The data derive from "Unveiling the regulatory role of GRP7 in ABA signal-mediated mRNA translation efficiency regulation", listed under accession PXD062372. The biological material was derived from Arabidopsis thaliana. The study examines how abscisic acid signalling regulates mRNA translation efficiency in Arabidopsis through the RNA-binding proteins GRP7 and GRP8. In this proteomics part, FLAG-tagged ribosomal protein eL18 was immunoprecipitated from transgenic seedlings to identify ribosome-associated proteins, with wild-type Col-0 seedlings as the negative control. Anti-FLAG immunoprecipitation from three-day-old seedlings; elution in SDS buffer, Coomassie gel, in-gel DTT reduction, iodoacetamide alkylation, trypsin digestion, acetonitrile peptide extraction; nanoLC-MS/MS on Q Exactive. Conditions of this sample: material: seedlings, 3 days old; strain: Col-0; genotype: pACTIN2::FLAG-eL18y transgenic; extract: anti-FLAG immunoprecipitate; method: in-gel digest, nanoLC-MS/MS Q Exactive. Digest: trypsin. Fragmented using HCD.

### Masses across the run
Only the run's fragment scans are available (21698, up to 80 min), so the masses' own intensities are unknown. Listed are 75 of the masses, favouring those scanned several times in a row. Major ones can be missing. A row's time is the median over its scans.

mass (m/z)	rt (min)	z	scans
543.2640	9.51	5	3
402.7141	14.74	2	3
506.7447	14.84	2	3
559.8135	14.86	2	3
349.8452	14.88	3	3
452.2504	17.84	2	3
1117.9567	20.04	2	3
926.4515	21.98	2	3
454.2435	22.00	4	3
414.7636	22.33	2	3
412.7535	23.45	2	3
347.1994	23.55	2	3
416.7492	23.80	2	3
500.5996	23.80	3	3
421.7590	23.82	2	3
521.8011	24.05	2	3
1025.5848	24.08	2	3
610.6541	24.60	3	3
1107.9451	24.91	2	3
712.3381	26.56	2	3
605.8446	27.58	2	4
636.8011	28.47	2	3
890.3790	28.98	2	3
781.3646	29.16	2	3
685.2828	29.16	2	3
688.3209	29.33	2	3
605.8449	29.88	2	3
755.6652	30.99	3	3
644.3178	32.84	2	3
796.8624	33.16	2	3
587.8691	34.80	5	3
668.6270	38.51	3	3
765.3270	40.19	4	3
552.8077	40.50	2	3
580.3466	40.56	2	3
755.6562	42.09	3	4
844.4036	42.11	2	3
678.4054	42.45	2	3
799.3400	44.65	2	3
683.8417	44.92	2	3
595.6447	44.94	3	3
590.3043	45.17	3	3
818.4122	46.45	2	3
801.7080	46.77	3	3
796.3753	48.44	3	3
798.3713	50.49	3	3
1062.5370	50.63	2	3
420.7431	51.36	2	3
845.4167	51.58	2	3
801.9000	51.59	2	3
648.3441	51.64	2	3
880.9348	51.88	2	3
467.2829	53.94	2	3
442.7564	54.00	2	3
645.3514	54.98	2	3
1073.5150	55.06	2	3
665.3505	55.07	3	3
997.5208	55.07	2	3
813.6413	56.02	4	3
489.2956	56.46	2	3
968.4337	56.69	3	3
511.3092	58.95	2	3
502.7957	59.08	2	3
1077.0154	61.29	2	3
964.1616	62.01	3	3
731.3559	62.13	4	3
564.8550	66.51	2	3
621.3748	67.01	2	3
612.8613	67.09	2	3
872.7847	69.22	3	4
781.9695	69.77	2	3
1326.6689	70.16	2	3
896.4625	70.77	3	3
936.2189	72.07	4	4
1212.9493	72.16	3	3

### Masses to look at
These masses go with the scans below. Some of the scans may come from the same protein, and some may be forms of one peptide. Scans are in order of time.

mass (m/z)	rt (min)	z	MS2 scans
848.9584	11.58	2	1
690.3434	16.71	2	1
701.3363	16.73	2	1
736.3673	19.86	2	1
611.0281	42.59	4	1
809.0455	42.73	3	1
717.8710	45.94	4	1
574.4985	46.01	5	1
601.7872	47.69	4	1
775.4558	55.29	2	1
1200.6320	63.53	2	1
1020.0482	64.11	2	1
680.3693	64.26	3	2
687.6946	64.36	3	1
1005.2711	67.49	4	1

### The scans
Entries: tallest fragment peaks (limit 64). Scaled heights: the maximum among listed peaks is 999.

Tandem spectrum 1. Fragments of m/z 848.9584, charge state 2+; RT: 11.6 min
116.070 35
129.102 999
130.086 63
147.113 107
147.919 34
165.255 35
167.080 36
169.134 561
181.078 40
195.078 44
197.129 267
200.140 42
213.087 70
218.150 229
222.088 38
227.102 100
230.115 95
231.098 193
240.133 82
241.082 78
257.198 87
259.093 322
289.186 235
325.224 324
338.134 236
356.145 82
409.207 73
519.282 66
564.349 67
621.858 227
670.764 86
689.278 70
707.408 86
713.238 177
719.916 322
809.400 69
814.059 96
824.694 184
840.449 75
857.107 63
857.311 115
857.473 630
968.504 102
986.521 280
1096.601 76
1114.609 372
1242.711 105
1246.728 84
Interpretation: EEPVKKEPETQLAAK
Estimated confidence: 99%
Close rivals: none
Source protein: Large ribosomal subunit protein uL22z (RPL17A, Q93VI3) (or a close relative)
Interpreted peaks:
y1-H2O 129.102
y1-NH3 130.086
y1 147.113
internal PV-CO 169.134
internal PV 197.129
y2-H2O 200.140
y2 218.150
internal EP 227.102
internal TQ 230.115
a2 231.098
b2-H2O 241.082
internal KK 257.198
b2 259.093
y3 289.186
internal PVK 325.224
b3-H2O 338.134
b3 356.145
y11(2+) 621.858
y13(2+) 719.916
b7 840.449
y8 857.473
y9-H2O 968.504
y9 986.521
y10-H2O 1096.601
y10 1114.609
y11 1242.711

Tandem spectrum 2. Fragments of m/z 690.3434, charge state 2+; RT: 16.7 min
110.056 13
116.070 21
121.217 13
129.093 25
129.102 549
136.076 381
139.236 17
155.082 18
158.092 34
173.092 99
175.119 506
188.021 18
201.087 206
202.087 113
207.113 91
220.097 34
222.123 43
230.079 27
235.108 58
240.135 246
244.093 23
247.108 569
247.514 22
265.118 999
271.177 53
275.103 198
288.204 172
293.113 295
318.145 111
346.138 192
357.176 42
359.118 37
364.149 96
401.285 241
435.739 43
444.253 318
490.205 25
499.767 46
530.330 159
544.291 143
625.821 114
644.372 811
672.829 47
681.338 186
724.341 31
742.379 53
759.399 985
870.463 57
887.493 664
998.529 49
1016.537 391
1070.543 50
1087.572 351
Interpretation: EYAEKDNELIR
Estimated confidence: 99%
Close rivals: none
Source protein: Large ribosomal subunit protein uL30x (RPL7C, P60039)
Interpreted peaks:
imm. Y 136.076
y1-NH3 158.092
internal AE-CO 173.092
y1 175.119
internal AE 201.087
internal YA-CO 207.113
internal DN 230.079
internal YA 235.108
internal NE 244.093
a2 265.118
y2-NH3 271.177
b2-H2O 275.103
y2 288.204
b2 293.113
b3-H2O 346.138
internal NEL 357.176
internal DNE 359.118
b3 364.149
y3 401.285
y7-NH3(2+) 435.739
y7(2+) 444.253
b8(2+) 490.205
y8-H2O(2+) 499.767
y4 530.330
y9(2+) 544.291
y10(2+) 625.821
y5 644.372
p-H2O(2+) 681.338
y6-NH3 742.379
y6 759.399
y7-NH3 870.463
y7 887.493
y8-H2O 998.529
y8 1016.537
y9-NH3 1070.543
y9 1087.572

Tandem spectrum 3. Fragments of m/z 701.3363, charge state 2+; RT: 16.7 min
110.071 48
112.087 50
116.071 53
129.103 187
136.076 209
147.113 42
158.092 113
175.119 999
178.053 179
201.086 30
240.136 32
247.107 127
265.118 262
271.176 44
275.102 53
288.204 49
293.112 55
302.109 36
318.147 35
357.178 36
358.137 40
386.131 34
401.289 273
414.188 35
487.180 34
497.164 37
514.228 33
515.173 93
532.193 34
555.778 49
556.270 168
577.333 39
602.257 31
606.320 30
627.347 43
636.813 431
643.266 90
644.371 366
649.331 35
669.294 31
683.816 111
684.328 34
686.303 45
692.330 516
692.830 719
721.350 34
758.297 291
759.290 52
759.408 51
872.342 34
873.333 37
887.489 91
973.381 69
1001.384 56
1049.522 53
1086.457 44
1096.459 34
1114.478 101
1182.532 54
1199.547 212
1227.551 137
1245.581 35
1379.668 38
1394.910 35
Relative to scan 2, this peptide measures about 21.99 Da heavier. Recurring here: scan 2's b2, y1, y2, y3, y5, y6 and y7. Shifted by that mass, divided by the ion's charge: that scan's y10(2+) to 636.813.
Interpretation: EYAEKDNELIR and a sodium ion in place of a proton (+21.982 Da), position not fixed by the fragments
Estimated confidence: 90%
Close rivals: none
Source protein: Large ribosomal subunit protein uL30x (RPL7C, P60039)
Interpreted peaks:
imm. R-NH3 112.087
imm. Y 136.076
y1-NH3 158.092
y1 175.119
a2 265.118
y2-NH3 271.176
b2-H2O 275.102
y2 288.204
b2 293.112
internal NEL 357.178
internal YAE[Cation:Na] 386.131
y3 401.289
a4 487.180
b4-H2O 497.164
internal YAE[Cation:Na]K 514.228
b4 515.173
y5-NH3 627.347
y10(2+) 636.813
b5 643.266
y5 644.371
p-H2O(2+) 692.330
p-NH3(2+) 692.830
b6 758.297
y6 759.408
b7 872.342
y7 887.489
b8 1001.384
b9-H2O 1096.459
b9 1114.478
b10 1227.551

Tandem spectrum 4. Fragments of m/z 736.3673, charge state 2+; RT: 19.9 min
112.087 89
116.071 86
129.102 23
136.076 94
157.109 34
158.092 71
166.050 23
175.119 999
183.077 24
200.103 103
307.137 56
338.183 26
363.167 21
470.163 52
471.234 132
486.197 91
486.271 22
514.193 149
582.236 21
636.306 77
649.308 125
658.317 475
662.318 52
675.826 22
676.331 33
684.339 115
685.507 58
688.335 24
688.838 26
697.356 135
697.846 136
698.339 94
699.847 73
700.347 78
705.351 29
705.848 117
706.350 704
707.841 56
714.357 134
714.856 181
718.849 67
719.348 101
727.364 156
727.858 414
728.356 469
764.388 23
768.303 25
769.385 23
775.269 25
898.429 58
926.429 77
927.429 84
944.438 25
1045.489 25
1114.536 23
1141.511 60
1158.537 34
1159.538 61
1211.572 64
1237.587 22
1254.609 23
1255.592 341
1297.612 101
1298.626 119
Interpretation: AQYEALVETNRR + a sodium ion in place of a proton (+21.982 Da) (site open)
Estimated confidence: 90%
Close rivals: none
Interpreted peaks:
imm. R-NH3 112.087
imm. Y 136.076
y1-H2O 157.109
y1-NH3 158.092
y1 175.119
b2-NH3 183.077
b2 200.103
b3 363.167
a4 486.197
b4 514.193
b11(2+) 649.308
p-H2O(2+) 727.364
p-NH3(2+) 727.858
p-NH3(2+) isotope 728.356
a8 898.429
b8 926.429
b8 isotope 927.429
b10 1141.511
y10-H2O 1254.609
y10-NH3 1255.592
b11 1297.612
b11 isotope 1298.626

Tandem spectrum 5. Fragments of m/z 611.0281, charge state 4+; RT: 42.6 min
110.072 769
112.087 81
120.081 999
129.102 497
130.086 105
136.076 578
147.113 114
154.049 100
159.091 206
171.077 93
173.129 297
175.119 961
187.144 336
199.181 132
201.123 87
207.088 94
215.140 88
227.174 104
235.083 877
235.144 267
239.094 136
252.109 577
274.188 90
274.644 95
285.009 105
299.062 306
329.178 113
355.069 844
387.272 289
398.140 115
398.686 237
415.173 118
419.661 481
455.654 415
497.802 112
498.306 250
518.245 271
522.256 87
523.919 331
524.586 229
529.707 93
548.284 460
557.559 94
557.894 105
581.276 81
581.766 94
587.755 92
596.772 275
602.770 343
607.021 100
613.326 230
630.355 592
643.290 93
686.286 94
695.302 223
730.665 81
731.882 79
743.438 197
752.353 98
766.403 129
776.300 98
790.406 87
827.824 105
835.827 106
Interpretation: NHYVEGGDAGNRENFINELVR with a calcium ion in place of two protons (+37.947 Da); the site is not settled
Estimated confidence: 90%
Close rivals: none
Source protein: Large ribosomal subunit protein uL30x (RPL7C, P60039) (or a close relative)
Interpreted peaks:
imm. H 110.072
imm. R-NH3 112.087
imm. F 120.081
imm. Y 136.076
y1 175.119
b2-NH3 235.083
b2 252.109
y2 274.188
y3 387.272
b7(2+) 398.140
b3 415.173
b8(2+) 455.654
y4-H2O 498.306
y5-NH3 613.326
y5 630.355
y17(3+) 643.290
y19(3+) 730.665
y6 743.438
y13(2+) 766.403
b14(2+) 776.300

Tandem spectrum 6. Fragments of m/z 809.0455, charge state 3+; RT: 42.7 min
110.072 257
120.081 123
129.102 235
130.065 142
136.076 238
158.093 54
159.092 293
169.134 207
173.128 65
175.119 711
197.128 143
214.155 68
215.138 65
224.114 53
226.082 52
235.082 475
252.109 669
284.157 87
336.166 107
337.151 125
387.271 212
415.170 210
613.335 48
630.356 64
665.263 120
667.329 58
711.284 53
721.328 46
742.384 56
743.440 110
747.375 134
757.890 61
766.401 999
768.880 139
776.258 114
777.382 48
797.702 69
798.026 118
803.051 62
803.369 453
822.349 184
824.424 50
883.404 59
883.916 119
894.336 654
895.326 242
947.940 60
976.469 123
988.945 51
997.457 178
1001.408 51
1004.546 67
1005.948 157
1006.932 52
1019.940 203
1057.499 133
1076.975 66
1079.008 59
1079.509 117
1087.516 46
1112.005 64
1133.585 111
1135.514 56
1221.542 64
Relative to scan 5, the neutral mass is about 15.97 Da lighter. Shared peaks include that scan's b2, b3, y1, y3, y5, y6 and y13(2+).
Interpretation: NHYVEGGDAGNRENFINELVR + a sodium ion in place of a proton (+21.982 Da) (site open)
Estimated confidence: 90%
Close rivals: none
Source protein: Large ribosomal subunit protein uL30x (RPL7C, P60039) (or a close relative)
Interpreted peaks:
imm. H 110.072
imm. F 120.081
imm. Y 136.076
y1-NH3 158.093
y1 175.119
a2 224.114
b2-NH3 235.082
b2 252.109
y3 387.271
b3 415.170
y5-NH3 613.335
y5 630.356
b5 665.263
b13(2+) 711.284
y6 743.440
y13-NH3(2+) 757.890
y13(2+) 766.401
p-H2O(3+) 803.051
p-NH3(3+) 803.369
b8 894.336
y17-NH3(2+) 947.940
y18-NH3(2+) 997.457
y8 1004.546
b18(2+) 1019.940
y19-NH3(2+) 1079.008
y19-NH3(2+) isotope 1079.509
y19(2+) 1087.516
y9 1133.585

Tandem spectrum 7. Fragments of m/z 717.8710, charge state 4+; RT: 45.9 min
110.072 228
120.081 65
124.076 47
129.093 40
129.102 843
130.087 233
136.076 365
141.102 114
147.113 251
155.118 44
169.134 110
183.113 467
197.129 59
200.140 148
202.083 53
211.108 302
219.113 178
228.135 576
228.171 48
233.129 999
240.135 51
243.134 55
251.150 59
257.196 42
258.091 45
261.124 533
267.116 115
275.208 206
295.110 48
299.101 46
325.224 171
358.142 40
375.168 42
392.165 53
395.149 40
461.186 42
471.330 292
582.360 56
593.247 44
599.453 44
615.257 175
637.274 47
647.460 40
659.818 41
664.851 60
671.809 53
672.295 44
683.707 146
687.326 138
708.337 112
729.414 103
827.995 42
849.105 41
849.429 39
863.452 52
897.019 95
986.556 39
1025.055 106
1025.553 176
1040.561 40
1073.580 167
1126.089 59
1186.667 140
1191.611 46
Interpretation: INPYMSNPC[Carbamidomethyl]HIELILSEKEEPVKK
Estimated confidence: 90%
Close rivals: none
Source protein: Large ribosomal subunit protein uL22z (RPL17A, Q93VI3) (or a close relative)
Interpreted peaks:
imm. H 110.072
y1-H2O 129.102
y1-NH3 130.087
imm. Y 136.076
y1 147.113
a2 200.140
b2-NH3 211.108
b2 228.135
y2-H2O 257.196
y2 275.208
internal PVK 325.224
internal NPY 375.168
internal PYM 392.165
internal PC[Carbamidomethyl]H 395.149
y4 471.330
y5-H2O 582.360
internal PC[Carbamidomethyl]HIE 637.274
y17(3+) 683.707
y6 729.414
y14(2+) 827.995
y8 986.556
y17(2+) 1025.055
y17(2+) isotope 1025.553
y9 1073.580
y10 1186.667

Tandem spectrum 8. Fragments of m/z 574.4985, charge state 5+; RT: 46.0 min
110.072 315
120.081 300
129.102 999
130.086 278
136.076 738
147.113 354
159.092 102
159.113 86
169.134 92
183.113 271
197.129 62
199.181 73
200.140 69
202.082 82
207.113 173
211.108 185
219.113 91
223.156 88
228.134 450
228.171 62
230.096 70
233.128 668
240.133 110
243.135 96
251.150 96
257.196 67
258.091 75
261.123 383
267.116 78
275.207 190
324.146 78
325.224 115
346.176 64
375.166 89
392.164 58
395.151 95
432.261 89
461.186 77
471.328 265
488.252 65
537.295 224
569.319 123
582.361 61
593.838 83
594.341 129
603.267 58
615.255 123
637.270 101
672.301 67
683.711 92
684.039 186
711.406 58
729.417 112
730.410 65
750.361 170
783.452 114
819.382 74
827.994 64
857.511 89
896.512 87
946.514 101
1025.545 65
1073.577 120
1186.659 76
Same neutral mass as scan 7, in a different charge state and at about the same time. Recurring here: scan 7's y1, y2, y4, y6, y9, y10, y14(2+) and y17(3+).
Interpretation: INPYMSNPC[Carbamidomethyl]HIELILSEKEEPVKK
Estimated confidence: 99%
Close rivals: none
Source protein: Large ribosomal subunit protein uL22z (RPL17A, Q93VI3) (or a close relative)
Interpreted peaks:
imm. H 110.072
y1-H2O 129.102
y1-NH3 130.086
imm. Y 136.076
y1 147.113
a2 200.140
b2-NH3 211.108
b2 228.134
y2-H2O 257.196
y2 275.207
internal PVK 325.224
internal NPY 375.166
internal PYM 392.164
internal PC[Carbamidomethyl]H 395.151
y4 471.328
b4 488.252
y9(2+) 537.295
y5-H2O 582.361
y10(2+) 593.838
y17(3+) 683.711
y17(3+) isotope 684.039
y6-H2O 711.406
y6 729.417
internal PC[Carbamidomethyl]HIEL 750.361
y14(2+) 827.994
y7 857.511
y15(2+) 896.512
y9 1073.577
y10 1186.659

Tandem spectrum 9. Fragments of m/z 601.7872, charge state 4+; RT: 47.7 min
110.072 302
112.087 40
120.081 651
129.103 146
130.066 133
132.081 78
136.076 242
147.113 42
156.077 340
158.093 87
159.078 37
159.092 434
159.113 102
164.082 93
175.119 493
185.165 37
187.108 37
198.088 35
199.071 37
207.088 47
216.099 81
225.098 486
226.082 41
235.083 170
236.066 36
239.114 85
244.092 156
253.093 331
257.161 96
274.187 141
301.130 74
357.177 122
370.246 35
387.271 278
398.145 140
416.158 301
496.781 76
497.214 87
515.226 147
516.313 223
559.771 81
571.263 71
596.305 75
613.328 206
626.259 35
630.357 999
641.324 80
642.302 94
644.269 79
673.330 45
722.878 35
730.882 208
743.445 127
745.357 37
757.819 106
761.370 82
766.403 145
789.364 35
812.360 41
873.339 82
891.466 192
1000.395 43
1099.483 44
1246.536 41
Against scan 6, this peptide measures about 20.99 Da lighter. Recurring here: scan 6's y1, y3, y5, y6 and y13(2+). Shifted by that mass: scan 6's b5 to 644.269, b8 to 873.339.
Interpretation: N[Deamidated]HYVEGGDAGNRENFINELVR
Estimated confidence: 99%
Close rivals: none
Source protein: Large ribosomal subunit protein uL30x (RPL7C, P60039) (or a close relative)
Interpreted peaks:
imm. H 110.072
imm. R-NH3 112.087
imm. F 120.081
imm. Y 136.076
y1-NH3 158.093
y1 175.119
internal EN-CO 216.099
a2 225.098
internal EN-H2O 226.082
b2-H2O 235.083
b2-NH3 236.066
internal EN 244.092
b2 253.093
y2-NH3 257.161
y2 274.187
internal HY 301.130
internal INE 357.177
y3-NH3 370.246
y3 387.271
b3-H2O 398.145
b3 416.158
b4-H2O 497.214
b4 515.226
y4 516.313
y5-NH3 613.328
b5-H2O 626.259
y5 630.357
b5 644.269
y12(2+) 730.882
y6 743.445
b14(2+) 757.819
y13(2+) 766.403
b8 873.339

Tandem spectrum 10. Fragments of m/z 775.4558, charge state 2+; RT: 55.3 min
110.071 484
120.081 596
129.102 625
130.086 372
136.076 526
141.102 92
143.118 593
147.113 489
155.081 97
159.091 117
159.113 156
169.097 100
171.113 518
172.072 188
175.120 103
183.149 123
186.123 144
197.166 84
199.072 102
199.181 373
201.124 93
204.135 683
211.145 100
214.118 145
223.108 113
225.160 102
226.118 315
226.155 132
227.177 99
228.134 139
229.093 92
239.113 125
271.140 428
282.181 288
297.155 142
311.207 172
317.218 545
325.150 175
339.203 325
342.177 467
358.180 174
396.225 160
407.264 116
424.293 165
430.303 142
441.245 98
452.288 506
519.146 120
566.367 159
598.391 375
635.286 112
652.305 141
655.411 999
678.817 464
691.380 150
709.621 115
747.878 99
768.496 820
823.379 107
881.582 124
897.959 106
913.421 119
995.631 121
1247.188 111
Interpretation: AVGNVNNIIGPALIGK
Estimated confidence: 99%
Close rivals: none
Source protein: Bifunctional enolase 2/transcriptional activator (ENO2, P25696)
Interpreted peaks:
y1-H2O 129.102
y1-NH3 130.086
internal PA-CO 141.102
a2 143.118
y1 147.113
internal GP 155.081
internal PA 169.097
b2 171.113
internal GN 172.072
y2-H2O 186.123
internal II-CO 199.181
y2 204.135
internal NV 214.118
internal GPA 226.118
internal II 227.177
b3 228.134
internal NN 229.093
internal VGN 271.140
internal PAL 282.181
y3 317.218
b4-NH3 325.150
internal IGPA 339.203
b4 342.177
y4 430.303
b5 441.245
internal PALIG 452.288
y6 598.391
b7-NH3 652.305
y7 655.411
y8 768.496
y9 881.582
y10 995.631

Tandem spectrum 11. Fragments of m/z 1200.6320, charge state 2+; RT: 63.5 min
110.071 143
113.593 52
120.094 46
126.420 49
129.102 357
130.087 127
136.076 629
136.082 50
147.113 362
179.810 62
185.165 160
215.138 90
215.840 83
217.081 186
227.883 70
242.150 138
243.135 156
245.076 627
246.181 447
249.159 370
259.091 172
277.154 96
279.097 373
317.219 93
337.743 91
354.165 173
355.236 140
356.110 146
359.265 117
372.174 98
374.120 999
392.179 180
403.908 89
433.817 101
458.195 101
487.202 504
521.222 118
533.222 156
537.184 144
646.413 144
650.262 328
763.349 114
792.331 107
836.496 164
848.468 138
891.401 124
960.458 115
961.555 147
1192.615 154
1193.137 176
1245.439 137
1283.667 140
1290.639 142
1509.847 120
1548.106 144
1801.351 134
Interpretation: LYDEEIQILNAHISDTSVIVK
Estimated confidence: 99%
Close rivals: none
Interpreted peaks:
imm. H 110.071
y1-H2O 129.102
y1-NH3 130.087
imm. Y 136.076
y1 147.113
y2 246.181
a2 249.159
b2 277.154
internal EEI-H2O 354.165
internal IQI 355.236
internal DEE-H2O 356.110
y3 359.265
internal EEI 372.174
internal DEE 374.120
b3 392.179
internal DEEI 487.202
b4 521.222
internal YDEE 537.184
y6 646.413
b5 650.262
b6 763.349
y8 848.468
b7 891.401
y9 961.555
y14 1509.847

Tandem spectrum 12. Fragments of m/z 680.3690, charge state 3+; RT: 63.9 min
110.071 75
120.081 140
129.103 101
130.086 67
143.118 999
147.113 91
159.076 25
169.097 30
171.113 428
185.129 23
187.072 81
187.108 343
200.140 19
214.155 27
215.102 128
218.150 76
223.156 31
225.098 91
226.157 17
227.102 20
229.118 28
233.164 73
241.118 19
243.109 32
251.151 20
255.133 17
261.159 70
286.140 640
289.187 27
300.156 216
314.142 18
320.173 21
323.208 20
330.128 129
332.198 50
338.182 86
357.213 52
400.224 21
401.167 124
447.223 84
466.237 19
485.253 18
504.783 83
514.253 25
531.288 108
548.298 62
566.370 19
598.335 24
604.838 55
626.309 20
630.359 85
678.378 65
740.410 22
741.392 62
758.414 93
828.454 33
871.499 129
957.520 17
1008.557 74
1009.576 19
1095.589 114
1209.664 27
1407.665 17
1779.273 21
Interpretation: GLDVDALFISHIQVNQAAK
Estimated confidence: 99%
Close rivals: none
Source protein: Large ribosomal subunit protein uL22z (RPL17A, Q93VI3) (or a close relative)
Interpreted peaks:
imm. H 110.071
imm. F 120.081
y1-H2O 129.103
y1-NH3 130.086
a2 143.118
y1 147.113
internal DA-CO 159.076
b2 171.113
internal AL 185.129
internal DA 187.072
internal DV-CO 187.108
y2-H2O 200.140
internal DV 215.102
y2 218.150
internal HI-CO 223.156
internal SH 225.098
internal LD 229.118
internal LF-CO 233.164
internal NQ 243.109
internal HI 251.151
internal LF 261.159
b3 286.140
y3 289.187
internal DAL 300.156
internal ISH-H2O 320.173
internal DVD 330.128
internal ALF 332.198
internal ISH 338.182
internal DVDA 401.167
internal DALF 447.223
internal SHIQ 466.237
internal FISH 485.253
y9(2+) 504.783
y5 531.288
y10(2+) 548.298
y11(2+) 604.838
y6 630.359
y12(2+) 678.378
y7-NH3 741.392
y7 758.414
y8 871.499
y9 1008.557
y10 1095.589

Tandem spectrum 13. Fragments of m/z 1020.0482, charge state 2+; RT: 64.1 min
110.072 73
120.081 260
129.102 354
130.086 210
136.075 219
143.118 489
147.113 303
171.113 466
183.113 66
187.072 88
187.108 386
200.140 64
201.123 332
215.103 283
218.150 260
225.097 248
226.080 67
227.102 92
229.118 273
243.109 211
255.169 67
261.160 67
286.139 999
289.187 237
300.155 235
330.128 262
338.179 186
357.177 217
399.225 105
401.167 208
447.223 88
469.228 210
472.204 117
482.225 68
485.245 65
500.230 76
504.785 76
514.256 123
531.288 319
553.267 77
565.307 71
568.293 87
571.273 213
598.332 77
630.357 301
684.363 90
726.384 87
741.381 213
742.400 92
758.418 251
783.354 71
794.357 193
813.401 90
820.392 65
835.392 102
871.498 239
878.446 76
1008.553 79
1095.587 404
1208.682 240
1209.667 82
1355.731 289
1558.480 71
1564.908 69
The same neutral mass as scan 12, in a different charge state and at about the same time. The peaks in common include that scan's y3, y5, y6, y7, y8, y9, y9(2+) and y10.
Interpretation: GLDVDALFISHIQVNQAAK
Estimated confidence: 99%
Close rivals: none
Source protein: Large ribosomal subunit protein uL22z (RPL17A, Q93VI3) (or a close relative)
Interpreted peaks:
imm. H 110.072
imm. F 120.081
y1-H2O 129.102
y1-NH3 130.086
a2 143.118
y1 147.113
b2 171.113
internal DA 187.072
internal DV-CO 187.108
y2-H2O 200.140
y2-NH3 201.123
internal DV 215.103
y2 218.150
internal SH 225.097
internal LD 229.118
internal NQ 243.109
internal LF 261.160
b3 286.139
y3 289.187
internal DAL 300.155
internal DVD 330.128
internal ISH 338.179
internal VDAL 399.225
internal DVDA 401.167
internal DALF 447.223
b5-H2O 482.225
b5 500.230
y9(2+) 504.785
y5-NH3 514.256
y5 531.288
b6-H2O 553.267
b6 571.273
y6 630.357
b7 684.363
y7-NH3 741.381
y7 758.418
y8 871.498
y9 1008.553
y10 1095.587
y11 1208.682
y12 1355.731

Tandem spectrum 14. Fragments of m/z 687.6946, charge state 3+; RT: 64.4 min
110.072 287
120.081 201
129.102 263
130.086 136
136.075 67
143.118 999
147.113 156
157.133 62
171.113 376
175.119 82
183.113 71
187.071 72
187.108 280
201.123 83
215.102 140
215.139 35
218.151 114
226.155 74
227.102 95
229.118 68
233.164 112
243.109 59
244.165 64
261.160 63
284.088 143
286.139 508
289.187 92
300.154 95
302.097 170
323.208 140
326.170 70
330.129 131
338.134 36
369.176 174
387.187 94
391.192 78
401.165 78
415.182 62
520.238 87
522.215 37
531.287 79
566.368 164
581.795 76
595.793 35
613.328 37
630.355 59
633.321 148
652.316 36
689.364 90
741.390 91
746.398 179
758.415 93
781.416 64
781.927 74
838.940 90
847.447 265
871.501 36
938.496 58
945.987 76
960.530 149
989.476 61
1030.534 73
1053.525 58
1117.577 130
Interpretation: no reliable match

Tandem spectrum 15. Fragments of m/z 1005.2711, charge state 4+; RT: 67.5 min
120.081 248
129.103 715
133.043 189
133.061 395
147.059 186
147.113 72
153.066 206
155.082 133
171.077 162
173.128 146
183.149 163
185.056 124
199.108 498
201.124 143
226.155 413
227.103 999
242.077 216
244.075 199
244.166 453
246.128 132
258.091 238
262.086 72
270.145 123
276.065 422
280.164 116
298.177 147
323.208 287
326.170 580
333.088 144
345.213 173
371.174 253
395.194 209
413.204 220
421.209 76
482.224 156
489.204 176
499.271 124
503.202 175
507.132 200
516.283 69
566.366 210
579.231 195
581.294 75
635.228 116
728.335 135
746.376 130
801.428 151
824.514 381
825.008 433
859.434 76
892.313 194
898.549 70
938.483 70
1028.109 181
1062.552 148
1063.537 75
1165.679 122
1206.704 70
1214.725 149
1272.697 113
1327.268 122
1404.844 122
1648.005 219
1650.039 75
Interpretation: DC[Carbamidomethyl]GC[Propionamide]KPC[Carbamidomethyl]IC[Carbamidomethyl]TVPEVSSVFIFPPKPKDVLTITLTPK
Estimated confidence: 40%
Close rivals: none
Interpreted peaks:
imm. F 120.081
y1-H2O 129.103
imm. C(cam) 133.043
y1 147.113
y2-H2O 226.155
y2 244.166
b2 276.065
internal TVP-H2O 280.164
internal TVP 298.177
internal PPK 323.208
internal VPE 326.170
b3 333.088
y3 345.213
internal PC[Carbamidomethyl]I 371.174
internal PEVS 413.204
internal SSVF 421.209
internal KPC[Carbamidomethyl]I 499.271
b8(2+) 503.202
b4 507.132
b5 635.228
y15(2+) 824.514
y15(2+) isotope 825.008
b7 892.313
y18(2+) 1028.109
y24(2+) 1327.268
y15 1648.005

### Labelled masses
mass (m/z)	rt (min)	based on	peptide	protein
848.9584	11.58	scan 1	EEPVKKEPETQLAAK	RPL17A (or a close relative)
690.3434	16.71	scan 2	EYAEKDNELIR	RPL7C
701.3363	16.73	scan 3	EYAEKDNELIR with a sodium ion in place of a proton (+21.982 Da); the site is not settled	RPL7C
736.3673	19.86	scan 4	AQYEALVETNRR with a sodium ion in place of a proton (+21.982 Da); the site is not settled	-
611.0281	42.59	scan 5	NHYVEGGDAGNRENFINELVR with a calcium ion in place of two protons (+37.947 Da); the site is not settled	RPL7C (or a close relative)
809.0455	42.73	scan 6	NHYVEGGDAGNRENFINELVR plus a sodium ion in place of a proton (+21.982 Da), site not determined	RPL7C (or a close relative)
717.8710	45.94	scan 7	INPYMSNPC[Carbamidomethyl]HIELILSEKEEPVKK	RPL17A (or a close relative)
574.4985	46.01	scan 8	INPYMSNPC[Carbamidomethyl]HIELILSEKEEPVKK	RPL17A (or a close relative)
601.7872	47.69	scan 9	N[Deamidated]HYVEGGDAGNRENFINELVR	RPL7C (or a close relative)
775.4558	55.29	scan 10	AVGNVNNIIGPALIGK	ENO2
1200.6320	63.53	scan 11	LYDEEIQILNAHISDTSVIVK	-
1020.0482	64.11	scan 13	GLDVDALFISHIQVNQAAK	RPL17A (or a close relative)
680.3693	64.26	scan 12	GLDVDALFISHIQVNQAAK	RPL17A (or a close relative)
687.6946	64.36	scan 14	unlabelled	-
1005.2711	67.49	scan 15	DC[Carbamidomethyl]GC[Propionamide]KPC[Carbamidomethyl]IC[Carbamidomethyl]TVPEVSSVFIFPPKPKDVLTITLTPK (only a guess)	-

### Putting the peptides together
- Scans 1, 7, 8, 12 and 13: 3 peptides of Large ribosomal subunit protein uL22z (RPL17A, Q93VI3). These scans cover residues 107-125 and 137-169 of its 176 residues. Each could also come from a close relative.
- Scans 2, 3, 5, 6 and 9: 2 peptides of Large ribosomal subunit protein uL30x (RPL7C, P60039). These scans cover residues 54-64 and 219-239 of its 242 residues. 1 of the peptides could also come from a close relative.